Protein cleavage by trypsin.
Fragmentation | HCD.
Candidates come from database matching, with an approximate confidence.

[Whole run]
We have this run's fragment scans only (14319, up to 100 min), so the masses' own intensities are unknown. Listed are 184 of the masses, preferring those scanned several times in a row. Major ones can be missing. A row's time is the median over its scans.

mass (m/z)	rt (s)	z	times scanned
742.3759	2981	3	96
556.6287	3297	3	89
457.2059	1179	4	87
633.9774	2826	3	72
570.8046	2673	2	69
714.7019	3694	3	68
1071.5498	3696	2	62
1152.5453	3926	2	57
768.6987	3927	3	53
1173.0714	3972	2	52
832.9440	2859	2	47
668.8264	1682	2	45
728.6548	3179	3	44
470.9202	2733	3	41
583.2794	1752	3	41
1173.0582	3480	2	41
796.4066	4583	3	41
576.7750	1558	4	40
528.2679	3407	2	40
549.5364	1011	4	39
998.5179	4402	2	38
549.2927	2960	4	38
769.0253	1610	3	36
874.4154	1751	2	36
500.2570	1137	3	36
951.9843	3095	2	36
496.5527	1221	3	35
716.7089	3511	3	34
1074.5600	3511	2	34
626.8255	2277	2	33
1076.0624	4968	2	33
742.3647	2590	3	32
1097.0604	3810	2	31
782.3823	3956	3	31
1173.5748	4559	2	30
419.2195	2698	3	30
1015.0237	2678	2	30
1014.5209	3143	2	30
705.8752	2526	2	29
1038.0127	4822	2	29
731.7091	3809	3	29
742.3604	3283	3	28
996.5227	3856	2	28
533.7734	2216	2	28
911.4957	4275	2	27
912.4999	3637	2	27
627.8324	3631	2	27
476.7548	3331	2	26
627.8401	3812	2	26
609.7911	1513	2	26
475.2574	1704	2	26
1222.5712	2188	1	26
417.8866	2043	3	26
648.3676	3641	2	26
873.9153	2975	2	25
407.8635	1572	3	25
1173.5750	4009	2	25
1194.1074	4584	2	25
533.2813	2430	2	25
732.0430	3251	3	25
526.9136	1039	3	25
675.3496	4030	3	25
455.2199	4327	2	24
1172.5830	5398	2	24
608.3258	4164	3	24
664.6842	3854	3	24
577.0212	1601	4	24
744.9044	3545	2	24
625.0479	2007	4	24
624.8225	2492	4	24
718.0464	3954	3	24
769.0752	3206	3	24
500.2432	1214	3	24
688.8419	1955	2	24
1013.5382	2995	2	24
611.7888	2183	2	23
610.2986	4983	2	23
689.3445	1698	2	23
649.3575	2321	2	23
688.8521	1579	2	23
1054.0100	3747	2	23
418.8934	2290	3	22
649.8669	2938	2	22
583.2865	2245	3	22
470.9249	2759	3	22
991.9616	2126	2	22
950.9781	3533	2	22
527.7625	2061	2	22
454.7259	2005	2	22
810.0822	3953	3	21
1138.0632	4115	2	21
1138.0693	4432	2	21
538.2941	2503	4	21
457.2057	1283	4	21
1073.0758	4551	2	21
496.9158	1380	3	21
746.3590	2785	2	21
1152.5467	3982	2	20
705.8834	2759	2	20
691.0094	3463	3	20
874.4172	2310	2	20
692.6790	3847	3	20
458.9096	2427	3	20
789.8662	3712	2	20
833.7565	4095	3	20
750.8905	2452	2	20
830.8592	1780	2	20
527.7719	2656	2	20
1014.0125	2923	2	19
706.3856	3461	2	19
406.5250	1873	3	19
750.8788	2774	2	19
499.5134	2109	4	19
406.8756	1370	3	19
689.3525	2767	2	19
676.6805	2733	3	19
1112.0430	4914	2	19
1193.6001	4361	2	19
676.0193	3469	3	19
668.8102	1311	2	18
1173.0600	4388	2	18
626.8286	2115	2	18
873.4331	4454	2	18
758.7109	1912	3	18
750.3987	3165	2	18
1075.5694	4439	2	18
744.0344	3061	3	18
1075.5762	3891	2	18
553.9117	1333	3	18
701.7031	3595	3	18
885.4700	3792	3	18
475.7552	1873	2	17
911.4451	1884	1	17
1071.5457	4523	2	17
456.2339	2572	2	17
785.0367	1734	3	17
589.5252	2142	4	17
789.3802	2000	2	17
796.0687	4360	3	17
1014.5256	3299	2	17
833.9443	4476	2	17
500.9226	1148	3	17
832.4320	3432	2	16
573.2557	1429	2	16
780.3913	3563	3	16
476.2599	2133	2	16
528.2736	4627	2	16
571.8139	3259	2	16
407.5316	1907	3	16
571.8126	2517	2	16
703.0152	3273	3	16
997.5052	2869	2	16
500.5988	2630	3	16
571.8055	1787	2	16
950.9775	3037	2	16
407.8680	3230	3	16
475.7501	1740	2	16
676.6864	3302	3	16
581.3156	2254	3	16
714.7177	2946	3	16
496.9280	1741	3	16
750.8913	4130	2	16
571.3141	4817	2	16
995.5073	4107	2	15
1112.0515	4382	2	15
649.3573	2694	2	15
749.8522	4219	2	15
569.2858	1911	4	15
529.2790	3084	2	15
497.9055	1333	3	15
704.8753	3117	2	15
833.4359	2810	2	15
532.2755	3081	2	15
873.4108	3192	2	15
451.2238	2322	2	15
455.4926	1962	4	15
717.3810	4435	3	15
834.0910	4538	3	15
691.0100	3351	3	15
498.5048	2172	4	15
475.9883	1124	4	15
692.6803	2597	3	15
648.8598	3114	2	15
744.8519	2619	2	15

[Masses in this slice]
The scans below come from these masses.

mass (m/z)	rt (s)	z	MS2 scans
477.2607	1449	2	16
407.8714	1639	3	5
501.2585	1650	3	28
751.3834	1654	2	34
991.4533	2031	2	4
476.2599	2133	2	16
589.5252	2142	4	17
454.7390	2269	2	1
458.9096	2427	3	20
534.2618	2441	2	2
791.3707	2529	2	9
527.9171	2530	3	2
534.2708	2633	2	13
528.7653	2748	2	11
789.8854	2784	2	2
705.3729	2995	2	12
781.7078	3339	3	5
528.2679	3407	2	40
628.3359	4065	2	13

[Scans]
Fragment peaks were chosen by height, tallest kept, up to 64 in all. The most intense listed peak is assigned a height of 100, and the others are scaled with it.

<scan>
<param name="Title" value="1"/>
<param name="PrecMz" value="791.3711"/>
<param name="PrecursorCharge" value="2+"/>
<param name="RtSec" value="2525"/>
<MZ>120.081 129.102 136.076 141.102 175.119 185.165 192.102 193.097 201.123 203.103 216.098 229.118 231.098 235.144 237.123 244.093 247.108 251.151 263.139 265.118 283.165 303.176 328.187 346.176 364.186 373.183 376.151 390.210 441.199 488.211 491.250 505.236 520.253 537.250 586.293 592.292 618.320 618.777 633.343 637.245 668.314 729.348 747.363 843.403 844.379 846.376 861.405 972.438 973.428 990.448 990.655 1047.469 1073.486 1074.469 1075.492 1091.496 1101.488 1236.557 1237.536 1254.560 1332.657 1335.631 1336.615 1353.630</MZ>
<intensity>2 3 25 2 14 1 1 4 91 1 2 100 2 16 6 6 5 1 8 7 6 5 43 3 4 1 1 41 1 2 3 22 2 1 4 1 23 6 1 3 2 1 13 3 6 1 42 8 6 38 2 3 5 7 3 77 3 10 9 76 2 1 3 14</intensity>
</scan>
Ranked matches:
1. DIVYTENELDSQR: 99%
Peak annotations:
175.119	y1
303.176	y2
390.210	y3
505.236	y4
618.320	y5
747.363	y6
861.405	y7
990.448	y8
1091.496	y9
1254.560	y10
1353.630	y11
229.118	b2
328.187	b3
491.250	b4
592.292	b5
373.183	y3-NH3
488.211	y4-NH3
729.348	y6-H2O
843.403	y7-H2O
844.379	y7-NH3
972.438	y8-H2O
973.428	y8-NH3
1073.486	y9-H2O
1074.469	y9-NH3
537.250	y9-H2O++
1236.557	y10-H2O
1237.536	y10-NH3
618.777	y10-H2O++
668.314	y11-H2O++
201.123	a2
203.103	int(TE-CO)
216.098	int(SQ)
231.098	int(TE)
235.144	int(VY-CO)
237.123	int(YT-CO)
244.093	int(EN)
247.108	int(YT-H2O)
263.139	int(VY)
265.118	int(YT)
346.176	int(VYT-H2O)
364.186	int(VYT)
136.076	immonium Y

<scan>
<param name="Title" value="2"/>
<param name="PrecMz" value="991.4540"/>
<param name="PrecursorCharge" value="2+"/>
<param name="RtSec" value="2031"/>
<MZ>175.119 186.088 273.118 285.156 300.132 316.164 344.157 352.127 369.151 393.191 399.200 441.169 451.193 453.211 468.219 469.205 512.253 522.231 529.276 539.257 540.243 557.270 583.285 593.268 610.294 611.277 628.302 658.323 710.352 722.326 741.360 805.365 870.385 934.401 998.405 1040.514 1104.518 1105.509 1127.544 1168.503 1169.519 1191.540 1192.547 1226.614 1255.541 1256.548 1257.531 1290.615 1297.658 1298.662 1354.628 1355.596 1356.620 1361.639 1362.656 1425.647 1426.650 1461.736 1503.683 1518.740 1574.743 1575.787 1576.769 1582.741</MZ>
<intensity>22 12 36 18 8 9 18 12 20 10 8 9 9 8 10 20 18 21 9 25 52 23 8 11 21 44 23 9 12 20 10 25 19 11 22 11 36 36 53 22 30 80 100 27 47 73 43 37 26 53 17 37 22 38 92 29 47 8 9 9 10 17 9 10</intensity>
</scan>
Ranked matches:
1. ASNAGGVAVSGLEM[+15.9949]SQNAM[+15.9949]R: 99%
Peak annotations:
175.119	y1
393.191	y3
722.326	y6
998.405	y8
1168.503	y10
1255.541	y11
1425.647	y13
273.118	b3
344.157	b4
557.270	b7
628.302	b8
658.323	y6-CH4SO
805.365	y7-CH4SO
934.401	y8-CH4SO
1191.540	y11-CH4SO
1290.615	y12-CH4SO
441.169	b6-NH3
539.257	b7-H2O
540.243	b7-NH3
610.294	b8-H2O
611.277	b8-NH3
710.352	b9-NH3
316.164	a4
529.276	a7
186.088	int(AGG)
285.156	int(AGGV)
300.132	int(NAGG)
1192.547	y11-CH4SO 13C
1426.650	y13 13C

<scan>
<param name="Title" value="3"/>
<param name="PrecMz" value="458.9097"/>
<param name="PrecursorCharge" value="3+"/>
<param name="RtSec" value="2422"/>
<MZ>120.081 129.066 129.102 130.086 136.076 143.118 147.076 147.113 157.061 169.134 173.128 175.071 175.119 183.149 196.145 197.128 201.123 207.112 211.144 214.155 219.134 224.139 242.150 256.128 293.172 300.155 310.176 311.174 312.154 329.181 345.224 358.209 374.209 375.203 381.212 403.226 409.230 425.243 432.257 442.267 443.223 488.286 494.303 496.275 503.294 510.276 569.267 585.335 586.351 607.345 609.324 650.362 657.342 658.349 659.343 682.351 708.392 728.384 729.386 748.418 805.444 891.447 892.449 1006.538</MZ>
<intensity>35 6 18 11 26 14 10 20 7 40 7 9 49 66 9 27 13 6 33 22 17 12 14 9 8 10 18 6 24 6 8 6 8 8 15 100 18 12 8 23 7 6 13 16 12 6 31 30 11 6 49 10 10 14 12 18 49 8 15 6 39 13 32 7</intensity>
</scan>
Ranked matches:
1. SSVPIYAFTPHR: 99%
Peak annotations:
175.119	y1
409.230	y3
510.276	y4
657.342	y5
329.181	y5++
728.384	y6
891.447	y7
175.071	b2
157.061	b2-H2O
256.128	b3-H2O
147.076	a2
120.081	immonium F
136.076	immonium Y

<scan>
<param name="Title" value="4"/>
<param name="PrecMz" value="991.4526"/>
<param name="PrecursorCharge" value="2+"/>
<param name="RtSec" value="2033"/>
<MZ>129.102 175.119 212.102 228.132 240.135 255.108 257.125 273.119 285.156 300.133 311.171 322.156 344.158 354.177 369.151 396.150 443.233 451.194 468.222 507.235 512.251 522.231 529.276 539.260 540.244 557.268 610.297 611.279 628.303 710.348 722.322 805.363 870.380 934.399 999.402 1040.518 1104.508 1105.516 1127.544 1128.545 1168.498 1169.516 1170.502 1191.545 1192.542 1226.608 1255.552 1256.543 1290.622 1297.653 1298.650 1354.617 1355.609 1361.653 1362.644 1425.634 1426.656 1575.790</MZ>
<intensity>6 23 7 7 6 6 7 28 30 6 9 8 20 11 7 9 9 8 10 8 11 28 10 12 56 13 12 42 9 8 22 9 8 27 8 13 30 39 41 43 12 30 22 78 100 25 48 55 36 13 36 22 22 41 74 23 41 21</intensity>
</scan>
Same precursor as scan 2 and at about the same time. Shared peaks include scan 2's b4, b7, b8, y1, y6, y10, y11 and y13.
Ranked matches:
1. ASNAGGVAVSGLEM[+15.9949]SQNAM[+15.9949]R: 99%
Peak annotations:
175.119	y1
322.156	y2
507.235	y4
722.322	y6
1168.498	y10
1255.552	y11
1354.617	y12
1425.634	y13
273.119	b3
344.158	b4
557.268	b7
628.303	b8
443.233	y4-CH4SO
805.363	y7-CH4SO
934.399	y8-CH4SO
1104.508	y10-CH4SO
1191.545	y11-CH4SO
1361.653	y13-CH4SO
255.108	b3-H2O
539.260	b7-H2O
540.244	b7-NH3
610.297	b8-H2O
611.279	b8-NH3
710.348	b9-NH3
529.276	a7
228.132	int(GVA)
285.156	int(AGGV)
1105.516	y10-CH4SO 13C
1192.542	y11-CH4SO 13C
1355.609	y12 13C

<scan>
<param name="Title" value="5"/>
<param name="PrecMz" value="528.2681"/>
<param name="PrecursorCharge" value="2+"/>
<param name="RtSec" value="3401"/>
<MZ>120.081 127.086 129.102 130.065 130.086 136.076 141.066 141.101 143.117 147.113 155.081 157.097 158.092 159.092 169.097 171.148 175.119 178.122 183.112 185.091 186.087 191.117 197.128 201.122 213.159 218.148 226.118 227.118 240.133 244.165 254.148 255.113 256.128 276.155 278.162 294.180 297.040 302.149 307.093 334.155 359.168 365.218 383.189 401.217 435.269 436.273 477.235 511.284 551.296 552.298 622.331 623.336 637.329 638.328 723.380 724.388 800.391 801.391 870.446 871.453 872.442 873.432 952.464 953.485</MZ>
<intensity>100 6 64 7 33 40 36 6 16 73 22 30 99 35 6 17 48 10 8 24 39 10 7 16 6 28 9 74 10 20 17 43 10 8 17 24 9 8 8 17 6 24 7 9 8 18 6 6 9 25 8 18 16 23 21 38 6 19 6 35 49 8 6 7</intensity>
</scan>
Ranked matches:
1. NAFTAWFAK: 99%
Peak annotations:
147.113	y1
218.148	y2
365.218	y3
551.296	y4
276.155	y4++
622.331	y5
723.380	y6
870.446	y7
186.087	b2
129.102	y1-H2O
130.086	y1-NH3
201.122	y2-NH3
158.092	a2
359.168	int(TAW)
120.081	immonium F
159.092	immonium W

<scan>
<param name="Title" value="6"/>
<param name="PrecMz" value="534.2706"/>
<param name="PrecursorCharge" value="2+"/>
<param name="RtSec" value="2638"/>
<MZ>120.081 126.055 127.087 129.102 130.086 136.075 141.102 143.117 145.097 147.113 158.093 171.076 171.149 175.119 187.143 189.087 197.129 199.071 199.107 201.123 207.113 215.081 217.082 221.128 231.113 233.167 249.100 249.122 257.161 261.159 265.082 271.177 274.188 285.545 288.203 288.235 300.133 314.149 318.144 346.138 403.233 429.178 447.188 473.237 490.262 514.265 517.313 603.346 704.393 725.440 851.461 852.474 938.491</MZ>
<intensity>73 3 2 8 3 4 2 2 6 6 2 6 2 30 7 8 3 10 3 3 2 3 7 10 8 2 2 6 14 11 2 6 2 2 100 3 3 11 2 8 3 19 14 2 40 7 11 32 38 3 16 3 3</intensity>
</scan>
Ranked matches:
1. ESFTISDIR: 99%
Peak annotations:
175.119	y1
288.203	y2
403.233	y3
490.262	y4
603.346	y5
704.393	y6
851.461	y7
938.491	y8
217.082	b2
158.093	y1-NH3
271.177	y2-NH3
473.237	y4-NH3
199.071	b2-H2O
346.138	b3-H2O
447.188	b4-H2O
189.087	a2
201.123	int(IS)
221.128	int(FT-CO)
231.113	int(FT-H2O)
249.122	int(FT)
120.081	immonium F

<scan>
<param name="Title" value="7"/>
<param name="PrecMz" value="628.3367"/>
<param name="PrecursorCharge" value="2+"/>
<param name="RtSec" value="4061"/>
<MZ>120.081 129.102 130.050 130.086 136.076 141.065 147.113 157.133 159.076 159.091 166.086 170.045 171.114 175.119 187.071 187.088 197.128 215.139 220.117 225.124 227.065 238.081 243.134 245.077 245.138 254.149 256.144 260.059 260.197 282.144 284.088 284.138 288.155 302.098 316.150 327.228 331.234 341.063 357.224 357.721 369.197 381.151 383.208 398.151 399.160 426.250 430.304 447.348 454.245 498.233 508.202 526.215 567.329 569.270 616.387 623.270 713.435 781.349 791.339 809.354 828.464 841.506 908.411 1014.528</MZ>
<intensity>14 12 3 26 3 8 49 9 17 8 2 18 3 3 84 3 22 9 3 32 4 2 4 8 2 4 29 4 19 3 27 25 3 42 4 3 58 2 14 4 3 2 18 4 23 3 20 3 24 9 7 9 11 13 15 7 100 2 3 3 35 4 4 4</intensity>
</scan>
Ranked matches:
1. QLGEDPWVAIK: 99%
Peak annotations:
147.113	y1
260.197	y2
331.234	y3
430.304	y4
616.387	y5
713.435	y6
357.224	y6++
828.464	y7
1014.528	y9
129.102	y1-H2O
130.086	y1-NH3
225.124	b2-NH3
282.144	b3-NH3
526.215	b5-NH3
623.270	b6-NH3
809.354	b7-NH3
908.411	b8-NH3
159.076	int(GE-CO)
171.114	int(LG)
187.071	int(GE)
227.065	int(ED-H2O)
245.077	int(ED)
256.144	int(PW-CO)
284.088	int(GED-H2O)
284.138	int(PW)
302.098	int(GED)
383.208	int(PWV)
454.245	int(PWVA)
498.233	int(DPWV)
567.329	int(PWVAI)
159.091	immonium W

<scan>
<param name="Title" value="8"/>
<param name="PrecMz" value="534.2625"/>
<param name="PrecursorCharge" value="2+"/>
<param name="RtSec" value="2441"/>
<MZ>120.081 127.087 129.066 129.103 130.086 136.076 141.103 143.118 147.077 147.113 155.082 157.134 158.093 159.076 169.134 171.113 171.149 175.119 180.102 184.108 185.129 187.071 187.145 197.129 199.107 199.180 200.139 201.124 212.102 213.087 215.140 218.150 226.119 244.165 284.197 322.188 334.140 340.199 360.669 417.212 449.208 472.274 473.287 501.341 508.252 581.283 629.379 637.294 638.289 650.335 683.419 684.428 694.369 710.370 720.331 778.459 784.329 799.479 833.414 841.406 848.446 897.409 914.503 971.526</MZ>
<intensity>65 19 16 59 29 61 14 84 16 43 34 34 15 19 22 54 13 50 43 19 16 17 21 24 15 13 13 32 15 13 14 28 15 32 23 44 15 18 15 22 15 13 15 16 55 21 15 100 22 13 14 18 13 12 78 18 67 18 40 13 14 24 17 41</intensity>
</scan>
Ranked matches:
1. GLLM[+15.9949]EGEFR: 99%
Peak annotations:
175.119	y1
322.188	y2
508.252	y4
637.294	y5
784.329	y6
897.409	y7
449.208	y7++
171.113	b2
284.197	b3
158.093	y1-NH3
720.331	y6-CH4SO
833.414	y7-CH4SO
417.212	y7-CH4SO++
143.118	a2
334.140	int(GEF)
120.081	immonium F

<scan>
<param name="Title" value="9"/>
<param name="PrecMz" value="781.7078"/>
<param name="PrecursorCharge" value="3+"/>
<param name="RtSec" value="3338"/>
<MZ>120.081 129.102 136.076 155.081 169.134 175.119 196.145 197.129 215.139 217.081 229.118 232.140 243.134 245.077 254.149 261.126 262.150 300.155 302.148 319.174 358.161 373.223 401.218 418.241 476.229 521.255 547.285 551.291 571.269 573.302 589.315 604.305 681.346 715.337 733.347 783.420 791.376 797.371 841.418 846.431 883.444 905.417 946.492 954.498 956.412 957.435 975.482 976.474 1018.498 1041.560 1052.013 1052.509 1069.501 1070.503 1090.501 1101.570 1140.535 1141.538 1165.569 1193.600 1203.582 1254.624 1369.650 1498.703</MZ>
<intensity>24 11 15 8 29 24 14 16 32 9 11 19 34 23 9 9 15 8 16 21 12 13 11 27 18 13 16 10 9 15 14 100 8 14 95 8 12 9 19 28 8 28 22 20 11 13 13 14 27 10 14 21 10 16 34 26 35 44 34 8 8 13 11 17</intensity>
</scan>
Ranked matches:
1. IEESLSHC[+57.0215]LAIDEIEGEVSGR: 99%
Peak annotations:
175.119	y1
232.140	y2
319.174	y3
418.241	y4
547.285	y5
604.305	y6
733.347	y7
846.431	y8
975.482	y9
1090.501	y10
1203.582	y11
243.134	b2
956.412	b8
1069.501	b9
1140.535	b10
302.148	y3-NH3
401.218	y4-NH3
715.337	y7-H2O
215.139	a2
217.081	int(ES)
229.118	int(ID)
245.077	int(DE)
300.155	int(AID)
358.161	int(IDE)
1141.538	b10 13C

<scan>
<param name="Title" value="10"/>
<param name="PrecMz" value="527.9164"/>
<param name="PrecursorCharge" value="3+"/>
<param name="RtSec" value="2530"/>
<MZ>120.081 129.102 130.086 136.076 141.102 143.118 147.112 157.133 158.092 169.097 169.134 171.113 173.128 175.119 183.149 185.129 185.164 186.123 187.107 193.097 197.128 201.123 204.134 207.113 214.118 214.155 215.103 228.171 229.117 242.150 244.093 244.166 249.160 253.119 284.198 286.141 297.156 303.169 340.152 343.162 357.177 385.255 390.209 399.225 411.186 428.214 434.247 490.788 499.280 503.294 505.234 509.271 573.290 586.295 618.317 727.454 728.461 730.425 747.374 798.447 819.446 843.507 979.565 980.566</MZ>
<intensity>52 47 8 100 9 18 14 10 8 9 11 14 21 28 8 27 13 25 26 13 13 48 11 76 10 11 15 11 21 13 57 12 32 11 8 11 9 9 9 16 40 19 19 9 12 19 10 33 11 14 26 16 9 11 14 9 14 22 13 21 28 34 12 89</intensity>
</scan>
Same neutral mass as scan 1, at another charge and at about the same time. Shared peaks include that scan's b2, y1, y3, y4, y5 and y6.
Ranked matches:
1. DIVYTENELDSQR: 99%
Peak annotations:
175.119	y1
390.209	y3
505.234	y4
253.119	y4++
618.317	y5
747.374	y6
229.117	b2
158.092	y1-NH3
201.123	a2
357.177	int(NEL)
136.076	immonium Y

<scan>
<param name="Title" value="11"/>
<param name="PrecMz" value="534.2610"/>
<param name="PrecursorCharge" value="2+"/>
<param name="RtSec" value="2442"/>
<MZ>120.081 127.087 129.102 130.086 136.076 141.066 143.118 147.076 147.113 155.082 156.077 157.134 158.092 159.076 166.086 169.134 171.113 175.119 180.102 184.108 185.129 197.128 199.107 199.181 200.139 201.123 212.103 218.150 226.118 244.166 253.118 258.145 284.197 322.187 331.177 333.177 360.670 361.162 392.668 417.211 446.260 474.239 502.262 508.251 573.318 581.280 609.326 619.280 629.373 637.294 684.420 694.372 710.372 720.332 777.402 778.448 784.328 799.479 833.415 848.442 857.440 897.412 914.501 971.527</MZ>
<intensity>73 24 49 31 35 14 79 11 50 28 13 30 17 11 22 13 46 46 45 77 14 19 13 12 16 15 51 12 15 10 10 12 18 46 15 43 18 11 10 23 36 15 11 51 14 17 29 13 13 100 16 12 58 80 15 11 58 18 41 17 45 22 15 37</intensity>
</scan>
Same precursor as scan 8 and at about the same time. The peaks in common include that scan's b2, b3, y1, y2, y4, y5, y6 and y7.
Ranked matches:
1. GLLM[+15.9949]EGEFR: 99%
Peak annotations:
175.119	y1
322.187	y2
508.251	y4
637.294	y5
784.328	y6
392.668	y6++
897.412	y7
171.113	b2
284.197	b3
158.092	y1-NH3
619.280	y5-H2O
720.332	y6-CH4SO
360.670	y6-CH4SO++
833.415	y7-CH4SO
143.118	a2
502.262	prec-CH4SO++
120.081	immonium F

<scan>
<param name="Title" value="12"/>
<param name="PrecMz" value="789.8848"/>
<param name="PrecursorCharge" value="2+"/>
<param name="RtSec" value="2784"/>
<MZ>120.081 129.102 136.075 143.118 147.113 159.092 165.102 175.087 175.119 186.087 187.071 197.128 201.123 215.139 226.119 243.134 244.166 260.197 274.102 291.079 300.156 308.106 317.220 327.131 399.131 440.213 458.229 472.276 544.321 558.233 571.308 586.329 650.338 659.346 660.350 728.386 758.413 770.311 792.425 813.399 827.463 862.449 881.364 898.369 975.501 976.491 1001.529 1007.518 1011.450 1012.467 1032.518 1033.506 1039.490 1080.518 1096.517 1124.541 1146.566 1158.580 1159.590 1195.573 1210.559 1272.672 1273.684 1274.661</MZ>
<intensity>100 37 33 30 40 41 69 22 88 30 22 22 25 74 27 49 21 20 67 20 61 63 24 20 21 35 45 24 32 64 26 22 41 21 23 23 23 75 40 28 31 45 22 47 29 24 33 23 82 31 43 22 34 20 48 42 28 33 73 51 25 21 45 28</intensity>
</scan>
Ranked matches:
1. FC[+57.0215]IGTNQVDLNAAR: 90%
Peak annotations:
175.119	y1
544.321	y5
659.346	y6
758.413	y7
1158.580	y11
308.106	b2
120.081	immonium F

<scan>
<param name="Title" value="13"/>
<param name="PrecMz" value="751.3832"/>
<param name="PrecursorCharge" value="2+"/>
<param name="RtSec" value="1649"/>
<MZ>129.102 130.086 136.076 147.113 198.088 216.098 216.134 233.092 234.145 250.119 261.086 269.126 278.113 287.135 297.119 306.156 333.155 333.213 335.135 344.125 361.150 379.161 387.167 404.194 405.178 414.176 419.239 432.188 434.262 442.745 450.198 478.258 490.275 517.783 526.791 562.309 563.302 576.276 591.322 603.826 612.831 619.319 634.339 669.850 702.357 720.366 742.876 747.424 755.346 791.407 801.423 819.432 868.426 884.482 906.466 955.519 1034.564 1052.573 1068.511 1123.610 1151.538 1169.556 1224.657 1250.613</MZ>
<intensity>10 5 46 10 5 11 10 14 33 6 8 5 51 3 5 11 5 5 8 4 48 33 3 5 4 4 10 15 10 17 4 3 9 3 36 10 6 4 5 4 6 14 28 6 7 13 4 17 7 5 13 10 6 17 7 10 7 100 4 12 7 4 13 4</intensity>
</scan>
Ranked matches:
1. YNTAPAHIAETVSK: 99%
Peak annotations:
147.113	y1
234.145	y2
333.213	y3
434.262	y4
563.302	y5
634.339	y6
747.424	y7
884.482	y8
442.745	y8++
955.519	y9
1052.573	y10
526.791	y10++
1123.610	y11
562.309	y11++
1224.657	y12
612.831	y12++
669.850	y13++
278.113	b2
379.161	b3
450.198	b4
755.346	b7
868.426	b8
1068.511	b10
1169.556	b11
129.102	y1-H2O
130.086	y1-NH3
216.134	y2-H2O
1034.564	y10-H2O
517.783	y10-H2O++
603.826	y12-H2O++
261.086	b2-NH3
361.150	b3-H2O
432.188	b4-H2O
1151.538	b11-H2O
576.276	b11-H2O++
1250.613	b12-H2O
250.119	a2
742.876	prec-NH3++
198.088	int(NT-H2O)
216.098	int(NT)
269.126	int(NTA-H2O)
287.135	int(NTA)
306.156	int(PAH)
419.239	int(PAHI)
490.275	int(PAHIA)
619.319	int(PAHIAE)
136.076	immonium Y

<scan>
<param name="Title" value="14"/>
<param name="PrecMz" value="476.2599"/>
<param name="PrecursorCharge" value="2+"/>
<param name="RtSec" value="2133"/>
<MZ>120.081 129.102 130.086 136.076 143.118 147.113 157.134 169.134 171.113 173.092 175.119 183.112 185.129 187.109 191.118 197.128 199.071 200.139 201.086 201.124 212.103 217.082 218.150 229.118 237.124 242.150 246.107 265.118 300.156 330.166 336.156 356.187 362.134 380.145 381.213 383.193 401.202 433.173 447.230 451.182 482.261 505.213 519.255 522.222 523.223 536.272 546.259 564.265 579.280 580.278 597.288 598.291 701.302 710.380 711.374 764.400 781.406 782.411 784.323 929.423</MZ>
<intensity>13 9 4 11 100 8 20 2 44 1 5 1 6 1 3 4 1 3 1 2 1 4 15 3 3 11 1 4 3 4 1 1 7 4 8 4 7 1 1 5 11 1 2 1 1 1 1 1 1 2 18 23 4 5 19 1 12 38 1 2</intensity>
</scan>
Ranked matches:
1. GLAIDTYAK: 99%
Peak annotations:
147.113	y1
218.150	y2
381.213	y3
482.261	y4
597.288	y5
781.406	y7
171.113	b2
242.150	b3
129.102	y1-H2O
130.086	y1-NH3
200.139	y2-H2O
201.124	y2-NH3
579.280	y5-H2O
143.118	a2
157.134	int(LA-CO)
185.129	int(LA)
199.071	int(DT-H2O)
217.082	int(DT)
229.118	int(ID)
237.124	int(TY-CO)
265.118	int(TY)
300.156	int(AID)
330.166	int(IDT)
336.156	int(TYA)
362.134	int(DTY-H2O)
380.145	int(DTY)
401.202	int(AIDT)
451.182	int(DTYA)
136.076	immonium Y

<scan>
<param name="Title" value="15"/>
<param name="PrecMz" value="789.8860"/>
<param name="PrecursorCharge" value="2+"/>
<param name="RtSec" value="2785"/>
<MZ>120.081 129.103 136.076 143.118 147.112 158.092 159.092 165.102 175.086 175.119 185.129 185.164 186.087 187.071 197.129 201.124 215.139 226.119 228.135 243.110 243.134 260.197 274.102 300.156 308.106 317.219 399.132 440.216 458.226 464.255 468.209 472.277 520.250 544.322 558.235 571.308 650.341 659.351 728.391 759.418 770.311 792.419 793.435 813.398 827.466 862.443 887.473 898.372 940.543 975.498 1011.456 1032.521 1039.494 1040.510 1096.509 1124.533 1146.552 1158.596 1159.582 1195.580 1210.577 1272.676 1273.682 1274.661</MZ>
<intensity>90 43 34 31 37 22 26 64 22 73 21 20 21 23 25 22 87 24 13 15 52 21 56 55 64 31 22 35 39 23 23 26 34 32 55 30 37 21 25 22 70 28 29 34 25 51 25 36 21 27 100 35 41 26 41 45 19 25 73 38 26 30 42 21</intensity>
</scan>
The same precursor as scan 12 and at about the same time. Shared peaks include scan 12's b2, y1, y5, y6 and y11.
Ranked matches:
1. FC[+57.0215]IGTNQVDLNAAR: 80%
2. anything else: 20%
Peak annotations:
175.119	y1
544.322	y5
659.351	y6
1158.596	y11
308.106	b2
158.092	y1-NH3
120.081	immonium F

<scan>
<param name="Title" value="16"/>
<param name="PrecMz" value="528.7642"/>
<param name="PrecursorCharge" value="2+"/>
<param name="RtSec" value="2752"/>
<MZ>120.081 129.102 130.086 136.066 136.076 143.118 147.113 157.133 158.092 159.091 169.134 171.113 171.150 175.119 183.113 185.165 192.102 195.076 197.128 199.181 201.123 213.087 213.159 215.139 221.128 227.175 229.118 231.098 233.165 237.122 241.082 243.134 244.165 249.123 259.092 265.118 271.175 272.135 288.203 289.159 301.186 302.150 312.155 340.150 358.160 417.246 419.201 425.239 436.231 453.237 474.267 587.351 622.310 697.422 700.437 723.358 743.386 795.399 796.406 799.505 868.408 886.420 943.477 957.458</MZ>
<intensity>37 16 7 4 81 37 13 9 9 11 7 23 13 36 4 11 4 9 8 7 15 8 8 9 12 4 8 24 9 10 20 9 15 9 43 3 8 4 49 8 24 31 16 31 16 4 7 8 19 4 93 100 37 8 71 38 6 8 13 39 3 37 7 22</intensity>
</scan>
Ranked matches:
1. VAYTWFNR: 99%
Peak annotations:
175.119	y1
289.159	y2
436.231	y3
622.310	y4
723.358	y5
886.420	y6
957.458	y7
171.113	b2
158.092	y1-NH3
272.135	y2-NH3
419.201	y3-NH3
868.408	y6-H2O
143.118	a2
120.081	immonium F
136.076	immonium Y
159.091	immonium W

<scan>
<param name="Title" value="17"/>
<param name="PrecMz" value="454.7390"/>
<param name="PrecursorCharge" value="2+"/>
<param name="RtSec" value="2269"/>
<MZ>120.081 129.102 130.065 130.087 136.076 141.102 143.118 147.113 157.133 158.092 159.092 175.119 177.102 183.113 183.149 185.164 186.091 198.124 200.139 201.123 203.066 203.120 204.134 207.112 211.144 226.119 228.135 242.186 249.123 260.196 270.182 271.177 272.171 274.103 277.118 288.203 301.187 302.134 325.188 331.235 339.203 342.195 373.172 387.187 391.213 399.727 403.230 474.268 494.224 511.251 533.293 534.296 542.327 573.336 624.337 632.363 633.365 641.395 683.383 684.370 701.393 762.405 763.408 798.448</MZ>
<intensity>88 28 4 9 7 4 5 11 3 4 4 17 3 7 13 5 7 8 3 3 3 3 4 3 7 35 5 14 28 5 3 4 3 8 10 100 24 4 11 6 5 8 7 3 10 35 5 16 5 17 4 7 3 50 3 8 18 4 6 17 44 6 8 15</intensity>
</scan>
Ranked matches:
1. FEVSDAIK: 75%
2. anything else: 25%
Peak annotations:
147.113	y1
260.196	y2
331.235	y3
533.293	y5
632.363	y6
277.118	b2
129.102	y1-H2O
130.087	y1-NH3
242.186	y2-H2O
249.123	a2
274.103	int(SDA)
302.134	int(VSD)
373.172	int(VSDA)
387.187	int(SDAI)
120.081	immonium F

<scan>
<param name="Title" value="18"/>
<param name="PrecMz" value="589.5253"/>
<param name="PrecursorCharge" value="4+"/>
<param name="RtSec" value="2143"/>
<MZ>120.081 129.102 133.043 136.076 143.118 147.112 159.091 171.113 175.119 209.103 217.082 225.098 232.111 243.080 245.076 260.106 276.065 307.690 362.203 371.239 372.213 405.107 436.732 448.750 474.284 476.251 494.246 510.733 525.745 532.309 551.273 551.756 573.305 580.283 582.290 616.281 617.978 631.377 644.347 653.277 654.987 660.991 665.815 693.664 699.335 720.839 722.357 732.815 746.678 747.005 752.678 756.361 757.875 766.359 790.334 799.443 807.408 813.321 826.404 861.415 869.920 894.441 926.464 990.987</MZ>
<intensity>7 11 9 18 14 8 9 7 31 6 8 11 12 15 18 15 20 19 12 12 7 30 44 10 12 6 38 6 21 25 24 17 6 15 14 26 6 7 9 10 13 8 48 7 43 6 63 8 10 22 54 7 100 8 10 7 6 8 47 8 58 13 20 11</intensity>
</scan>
Ranked matches: no confident match

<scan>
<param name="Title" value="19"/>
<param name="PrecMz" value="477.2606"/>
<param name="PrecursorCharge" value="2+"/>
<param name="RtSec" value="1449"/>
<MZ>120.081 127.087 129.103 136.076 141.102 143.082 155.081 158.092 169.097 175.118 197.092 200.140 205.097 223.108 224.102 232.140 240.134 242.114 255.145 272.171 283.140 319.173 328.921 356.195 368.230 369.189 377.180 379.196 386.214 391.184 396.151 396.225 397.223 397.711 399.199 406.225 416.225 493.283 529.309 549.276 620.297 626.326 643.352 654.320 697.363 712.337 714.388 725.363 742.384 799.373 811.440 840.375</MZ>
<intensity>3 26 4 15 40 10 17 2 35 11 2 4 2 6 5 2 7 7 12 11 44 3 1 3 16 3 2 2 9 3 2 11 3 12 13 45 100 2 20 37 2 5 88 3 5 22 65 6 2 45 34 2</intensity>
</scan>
Ranked matches:
1. AAPANLPGSR: 99%
Peak annotations:
175.118	y1
319.173	y3
416.225	y4
529.309	y5
643.352	y6
714.388	y7
811.440	y8
406.225	y8++
143.082	b2
240.134	b3
158.092	y1-NH3
399.199	y4-NH3
626.326	y6-NH3
697.363	y7-NH3
397.223	y8-H2O++
397.711	y8-NH3++
127.087	int(PG-CO)
141.102	int(AP-CO)
155.081	int(PG)
169.097	int(AP)
224.102	int(PGS-H2O)
242.114	int(PGS)
283.140	int(PAN)
396.225	int(PANL)

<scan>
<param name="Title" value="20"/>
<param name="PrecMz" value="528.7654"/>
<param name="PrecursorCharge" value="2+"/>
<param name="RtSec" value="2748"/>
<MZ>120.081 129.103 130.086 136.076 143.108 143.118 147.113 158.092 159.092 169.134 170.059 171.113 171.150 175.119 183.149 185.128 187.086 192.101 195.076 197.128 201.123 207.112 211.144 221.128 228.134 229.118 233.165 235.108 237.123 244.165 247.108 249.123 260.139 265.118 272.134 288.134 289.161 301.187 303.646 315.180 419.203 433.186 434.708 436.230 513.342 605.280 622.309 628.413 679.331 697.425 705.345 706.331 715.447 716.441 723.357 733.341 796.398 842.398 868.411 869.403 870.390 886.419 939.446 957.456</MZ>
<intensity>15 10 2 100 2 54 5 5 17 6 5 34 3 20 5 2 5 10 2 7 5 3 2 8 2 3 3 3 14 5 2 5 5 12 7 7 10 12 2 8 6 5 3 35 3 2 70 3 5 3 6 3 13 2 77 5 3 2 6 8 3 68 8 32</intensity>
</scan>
Same precursor as scan 16 and at about the same time. Recurring here: scan 16's b2, y1, y2, y3, y4, y5, y6 and y7.
Ranked matches:
1. VAYTWFNR: 99%
Peak annotations:
175.119	y1
289.161	y2
436.230	y3
622.309	y4
723.357	y5
886.419	y6
957.456	y7
171.113	b2
158.092	y1-NH3
272.134	y2-NH3
419.203	y3-NH3
605.280	y4-NH3
705.345	y5-H2O
706.331	y5-NH3
868.411	y6-H2O
434.708	y6-H2O++
939.446	y7-H2O
143.118	a2
207.112	int(AY-CO)
235.108	int(AY)
237.123	int(YT-CO)
247.108	int(YT-H2O)
260.139	int(TW-CO)
265.118	int(YT)
288.134	int(TW)
120.081	immonium F
136.076	immonium Y
159.092	immonium W

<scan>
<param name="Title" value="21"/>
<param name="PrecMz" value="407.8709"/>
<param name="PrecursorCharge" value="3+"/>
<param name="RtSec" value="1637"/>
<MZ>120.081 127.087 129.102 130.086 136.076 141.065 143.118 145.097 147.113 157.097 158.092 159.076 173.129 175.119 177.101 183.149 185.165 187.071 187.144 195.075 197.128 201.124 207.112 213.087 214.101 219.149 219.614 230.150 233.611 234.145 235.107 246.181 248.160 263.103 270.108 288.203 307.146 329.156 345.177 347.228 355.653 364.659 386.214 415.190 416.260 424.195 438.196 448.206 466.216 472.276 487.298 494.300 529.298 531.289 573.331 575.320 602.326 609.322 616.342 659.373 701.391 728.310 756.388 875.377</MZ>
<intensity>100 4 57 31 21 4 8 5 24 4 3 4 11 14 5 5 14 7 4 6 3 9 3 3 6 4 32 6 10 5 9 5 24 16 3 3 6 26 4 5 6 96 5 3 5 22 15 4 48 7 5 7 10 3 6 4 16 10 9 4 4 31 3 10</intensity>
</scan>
Ranked matches:
1. [+57.0215]-RDHFDFVTK: 65%
2. RD[+57.0215]HFDFVTK: 5%
3. anything else: 30%
Peak annotations for the leading candidate:
147.113	y1
248.160	y2
347.228	y3
494.300	y4
609.322	y5
756.388	y6
329.156	b2
466.216	b3
233.611	b3++
307.146	b4++
728.310	b5
364.659	b5++
875.377	b6
438.196	b6++
129.102	y1-H2O
130.086	y1-NH3
230.150	y2-H2O
448.206	b3-H2O
355.653	b5-H2O++
173.129	int(VT-CO)
201.124	int(VT)
235.107	int(FD-CO)
263.103	int(FD)
120.081	immonium F

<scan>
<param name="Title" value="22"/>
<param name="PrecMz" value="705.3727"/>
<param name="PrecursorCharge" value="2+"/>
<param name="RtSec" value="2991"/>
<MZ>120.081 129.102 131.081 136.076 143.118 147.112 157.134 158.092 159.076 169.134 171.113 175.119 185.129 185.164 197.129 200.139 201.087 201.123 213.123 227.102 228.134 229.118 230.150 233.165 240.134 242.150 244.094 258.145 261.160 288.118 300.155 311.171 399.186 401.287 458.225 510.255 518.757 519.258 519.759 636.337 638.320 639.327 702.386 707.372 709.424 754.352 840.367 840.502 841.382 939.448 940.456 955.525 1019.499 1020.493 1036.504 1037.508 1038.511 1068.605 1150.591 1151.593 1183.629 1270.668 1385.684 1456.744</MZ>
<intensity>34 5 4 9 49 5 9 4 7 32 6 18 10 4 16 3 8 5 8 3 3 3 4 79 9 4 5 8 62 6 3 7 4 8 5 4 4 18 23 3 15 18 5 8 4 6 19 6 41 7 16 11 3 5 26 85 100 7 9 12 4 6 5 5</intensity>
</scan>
Ranked matches:
1. FIIPVSDTQAYR: 75%
2. anything else: 25%
Peak annotations:
175.119	y1
638.320	y5
939.448	y8
1036.504	y9
518.757	y9++
261.160	b2
158.092	y1-NH3
233.165	a2
399.186	int(PVSD)
120.081	immonium F
136.076	immonium Y

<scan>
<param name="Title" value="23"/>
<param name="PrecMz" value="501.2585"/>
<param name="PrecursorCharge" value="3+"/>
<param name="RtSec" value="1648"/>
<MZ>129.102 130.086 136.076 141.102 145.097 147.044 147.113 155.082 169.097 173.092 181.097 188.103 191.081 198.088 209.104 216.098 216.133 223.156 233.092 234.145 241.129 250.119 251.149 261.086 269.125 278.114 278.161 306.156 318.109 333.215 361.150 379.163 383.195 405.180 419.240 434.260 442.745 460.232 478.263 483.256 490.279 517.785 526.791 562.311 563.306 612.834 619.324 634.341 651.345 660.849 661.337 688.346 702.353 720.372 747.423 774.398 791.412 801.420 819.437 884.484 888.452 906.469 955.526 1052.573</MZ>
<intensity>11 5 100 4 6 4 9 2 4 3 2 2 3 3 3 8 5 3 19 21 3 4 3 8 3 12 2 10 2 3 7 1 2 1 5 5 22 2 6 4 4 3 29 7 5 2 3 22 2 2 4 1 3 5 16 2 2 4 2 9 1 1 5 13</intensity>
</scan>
The same neutral mass as scan 13, at another charge and at about the same time. Recurring here: scan 13's y7, y8, y8++, y9, y10, y10++, y11++ and y12++.
Ranked matches:
1. YNTAPAHIAETVSK: 99%
Peak annotations:
147.113	y1
234.145	y2
333.215	y3
434.260	y4
563.306	y5
634.341	y6
747.423	y7
884.484	y8
442.745	y8++
955.526	y9
478.263	y9++
1052.573	y10
526.791	y10++
562.311	y11++
612.834	y12++
278.114	b2
379.163	b3
129.102	y1-H2O
130.086	y1-NH3
216.133	y2-H2O
517.785	y10-H2O++
660.849	y13-H2O++
661.337	y13-NH3++
261.086	b2-NH3
361.150	b3-H2O
250.119	a2
141.102	int(AP-CO)
145.097	int(TA-CO)
155.082	int(TA-H2O)
169.097	int(AP)
173.092	int(TA)
188.103	int(NT-CO)
198.088	int(NT-H2O)
209.104	int(AH)
216.098	int(NT)
223.156	int(HI-CO)
251.149	int(HI)
306.156	int(PAH)
419.240	int(PAHI)
490.279	int(PAHIA)
619.324	int(PAHIAE)
136.076	immonium Y

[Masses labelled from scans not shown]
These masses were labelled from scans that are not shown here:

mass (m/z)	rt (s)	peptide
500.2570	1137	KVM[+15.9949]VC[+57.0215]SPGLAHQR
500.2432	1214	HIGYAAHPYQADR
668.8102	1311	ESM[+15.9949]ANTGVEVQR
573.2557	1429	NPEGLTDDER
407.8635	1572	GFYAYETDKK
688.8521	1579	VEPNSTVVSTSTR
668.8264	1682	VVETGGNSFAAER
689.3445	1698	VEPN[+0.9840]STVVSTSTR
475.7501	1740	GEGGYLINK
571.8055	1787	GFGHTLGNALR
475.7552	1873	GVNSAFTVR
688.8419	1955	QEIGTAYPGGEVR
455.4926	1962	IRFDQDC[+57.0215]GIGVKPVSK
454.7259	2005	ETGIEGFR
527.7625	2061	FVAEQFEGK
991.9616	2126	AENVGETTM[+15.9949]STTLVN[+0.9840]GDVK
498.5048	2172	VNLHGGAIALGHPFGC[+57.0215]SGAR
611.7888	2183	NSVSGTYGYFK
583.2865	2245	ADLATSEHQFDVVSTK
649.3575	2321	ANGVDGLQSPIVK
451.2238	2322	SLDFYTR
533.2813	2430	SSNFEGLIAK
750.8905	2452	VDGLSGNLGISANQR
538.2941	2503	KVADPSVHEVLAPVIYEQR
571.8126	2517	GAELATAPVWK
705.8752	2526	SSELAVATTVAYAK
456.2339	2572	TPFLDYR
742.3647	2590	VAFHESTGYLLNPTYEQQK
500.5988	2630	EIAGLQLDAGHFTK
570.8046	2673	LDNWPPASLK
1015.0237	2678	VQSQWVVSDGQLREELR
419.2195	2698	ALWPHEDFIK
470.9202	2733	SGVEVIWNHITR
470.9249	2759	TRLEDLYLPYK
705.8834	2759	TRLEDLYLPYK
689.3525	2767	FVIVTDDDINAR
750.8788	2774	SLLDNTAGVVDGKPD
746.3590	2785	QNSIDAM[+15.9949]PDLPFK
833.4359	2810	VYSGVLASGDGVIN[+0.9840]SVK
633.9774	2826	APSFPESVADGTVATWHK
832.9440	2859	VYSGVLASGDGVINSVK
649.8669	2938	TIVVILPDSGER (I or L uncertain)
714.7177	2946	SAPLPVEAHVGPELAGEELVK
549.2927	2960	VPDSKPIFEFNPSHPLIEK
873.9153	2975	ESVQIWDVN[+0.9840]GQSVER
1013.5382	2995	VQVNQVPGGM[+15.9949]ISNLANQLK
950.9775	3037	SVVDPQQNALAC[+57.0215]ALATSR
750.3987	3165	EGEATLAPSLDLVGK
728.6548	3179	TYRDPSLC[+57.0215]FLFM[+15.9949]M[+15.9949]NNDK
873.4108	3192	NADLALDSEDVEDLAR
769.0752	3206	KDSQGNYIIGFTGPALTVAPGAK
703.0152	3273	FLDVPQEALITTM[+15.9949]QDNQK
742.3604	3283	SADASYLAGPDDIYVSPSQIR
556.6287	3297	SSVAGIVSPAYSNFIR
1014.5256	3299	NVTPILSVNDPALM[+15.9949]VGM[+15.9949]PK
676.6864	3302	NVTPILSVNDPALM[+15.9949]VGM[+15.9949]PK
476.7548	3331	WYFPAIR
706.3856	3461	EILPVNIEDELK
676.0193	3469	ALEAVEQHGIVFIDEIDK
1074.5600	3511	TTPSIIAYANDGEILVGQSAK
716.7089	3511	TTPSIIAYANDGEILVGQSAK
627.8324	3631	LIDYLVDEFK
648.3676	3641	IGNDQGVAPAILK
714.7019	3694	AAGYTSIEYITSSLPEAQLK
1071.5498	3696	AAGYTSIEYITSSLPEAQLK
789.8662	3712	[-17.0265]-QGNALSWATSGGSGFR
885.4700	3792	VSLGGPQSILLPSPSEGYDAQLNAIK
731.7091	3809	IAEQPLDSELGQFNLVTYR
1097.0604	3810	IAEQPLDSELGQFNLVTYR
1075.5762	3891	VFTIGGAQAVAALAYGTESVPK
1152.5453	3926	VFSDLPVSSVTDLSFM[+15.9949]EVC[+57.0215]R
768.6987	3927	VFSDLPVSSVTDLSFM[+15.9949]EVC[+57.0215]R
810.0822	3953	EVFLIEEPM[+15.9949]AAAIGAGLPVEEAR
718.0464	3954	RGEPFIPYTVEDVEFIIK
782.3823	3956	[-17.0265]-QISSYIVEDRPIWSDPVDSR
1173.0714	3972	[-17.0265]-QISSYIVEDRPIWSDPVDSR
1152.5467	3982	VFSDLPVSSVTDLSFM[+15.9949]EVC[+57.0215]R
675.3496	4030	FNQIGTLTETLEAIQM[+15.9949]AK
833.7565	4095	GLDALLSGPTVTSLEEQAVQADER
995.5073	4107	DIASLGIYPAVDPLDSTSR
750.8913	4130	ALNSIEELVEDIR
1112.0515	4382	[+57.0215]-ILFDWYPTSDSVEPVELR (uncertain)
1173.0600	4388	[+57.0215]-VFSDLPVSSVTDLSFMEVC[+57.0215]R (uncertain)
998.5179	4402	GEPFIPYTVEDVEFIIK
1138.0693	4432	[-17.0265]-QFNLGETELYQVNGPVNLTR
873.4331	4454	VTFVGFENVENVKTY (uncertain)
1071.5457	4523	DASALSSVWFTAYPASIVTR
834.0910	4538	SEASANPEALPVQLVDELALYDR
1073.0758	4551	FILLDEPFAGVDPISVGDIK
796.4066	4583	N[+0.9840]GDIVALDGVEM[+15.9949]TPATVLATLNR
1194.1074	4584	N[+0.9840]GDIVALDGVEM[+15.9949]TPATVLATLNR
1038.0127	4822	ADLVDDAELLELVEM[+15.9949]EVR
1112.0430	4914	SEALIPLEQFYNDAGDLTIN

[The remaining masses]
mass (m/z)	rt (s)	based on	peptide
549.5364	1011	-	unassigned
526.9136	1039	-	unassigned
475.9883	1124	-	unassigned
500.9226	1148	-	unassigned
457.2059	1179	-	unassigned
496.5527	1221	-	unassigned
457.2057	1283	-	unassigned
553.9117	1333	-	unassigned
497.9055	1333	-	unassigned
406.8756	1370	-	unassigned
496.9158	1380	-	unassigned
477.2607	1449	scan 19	AAPANLPGSR
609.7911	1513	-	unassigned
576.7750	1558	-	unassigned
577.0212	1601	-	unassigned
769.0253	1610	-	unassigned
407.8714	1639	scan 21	[+57.0215]-RDHFDFVTK (uncertain)
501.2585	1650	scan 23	YNTAPAHIAETVSK
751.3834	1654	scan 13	YNTAPAHIAETVSK
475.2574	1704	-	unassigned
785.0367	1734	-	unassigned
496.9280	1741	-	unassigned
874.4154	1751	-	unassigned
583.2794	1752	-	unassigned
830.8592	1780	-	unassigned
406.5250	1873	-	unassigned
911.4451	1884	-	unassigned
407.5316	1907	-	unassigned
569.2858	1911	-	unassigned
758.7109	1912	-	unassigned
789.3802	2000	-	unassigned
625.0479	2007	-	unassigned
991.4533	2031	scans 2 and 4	ASNAGGVAVSGLEM[+15.9949]SQNAM[+15.9949]R
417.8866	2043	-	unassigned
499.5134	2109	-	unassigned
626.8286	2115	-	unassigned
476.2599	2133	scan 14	GLAIDTYAK
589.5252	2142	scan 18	unassigned
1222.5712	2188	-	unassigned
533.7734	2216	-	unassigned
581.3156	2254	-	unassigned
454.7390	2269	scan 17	FEVSDAIK (uncertain)
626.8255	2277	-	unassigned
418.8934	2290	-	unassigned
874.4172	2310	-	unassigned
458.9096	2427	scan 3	SSVPIYAFTPHR
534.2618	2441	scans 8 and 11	GLLM[+15.9949]EGEFR
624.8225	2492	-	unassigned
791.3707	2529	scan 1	DIVYTENELDSQR
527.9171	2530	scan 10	DIVYTENELDSQR
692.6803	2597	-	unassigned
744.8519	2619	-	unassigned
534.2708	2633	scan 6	ESFTISDIR
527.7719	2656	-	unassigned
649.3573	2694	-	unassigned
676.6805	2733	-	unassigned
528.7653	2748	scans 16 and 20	VAYTWFNR
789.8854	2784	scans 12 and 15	FC[+57.0215]IGTNQVDLNAAR
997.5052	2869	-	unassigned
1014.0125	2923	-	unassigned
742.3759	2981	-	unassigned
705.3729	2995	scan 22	FIIPVSDTQAYR (uncertain)
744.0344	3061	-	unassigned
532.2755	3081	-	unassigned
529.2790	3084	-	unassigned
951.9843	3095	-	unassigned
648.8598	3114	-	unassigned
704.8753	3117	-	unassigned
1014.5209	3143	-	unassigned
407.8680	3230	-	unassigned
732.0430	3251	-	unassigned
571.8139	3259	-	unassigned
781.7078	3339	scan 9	IEESLSHC[+57.0215]LAIDEIEGEVSGR
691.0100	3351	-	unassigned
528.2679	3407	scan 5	NAFTAWFAK
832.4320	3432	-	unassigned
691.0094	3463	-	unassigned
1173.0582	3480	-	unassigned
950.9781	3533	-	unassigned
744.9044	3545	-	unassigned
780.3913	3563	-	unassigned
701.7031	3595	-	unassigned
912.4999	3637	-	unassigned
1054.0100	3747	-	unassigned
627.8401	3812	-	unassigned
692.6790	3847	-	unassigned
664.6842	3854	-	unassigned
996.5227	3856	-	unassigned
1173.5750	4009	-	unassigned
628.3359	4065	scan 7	QLGEDPWVAIK
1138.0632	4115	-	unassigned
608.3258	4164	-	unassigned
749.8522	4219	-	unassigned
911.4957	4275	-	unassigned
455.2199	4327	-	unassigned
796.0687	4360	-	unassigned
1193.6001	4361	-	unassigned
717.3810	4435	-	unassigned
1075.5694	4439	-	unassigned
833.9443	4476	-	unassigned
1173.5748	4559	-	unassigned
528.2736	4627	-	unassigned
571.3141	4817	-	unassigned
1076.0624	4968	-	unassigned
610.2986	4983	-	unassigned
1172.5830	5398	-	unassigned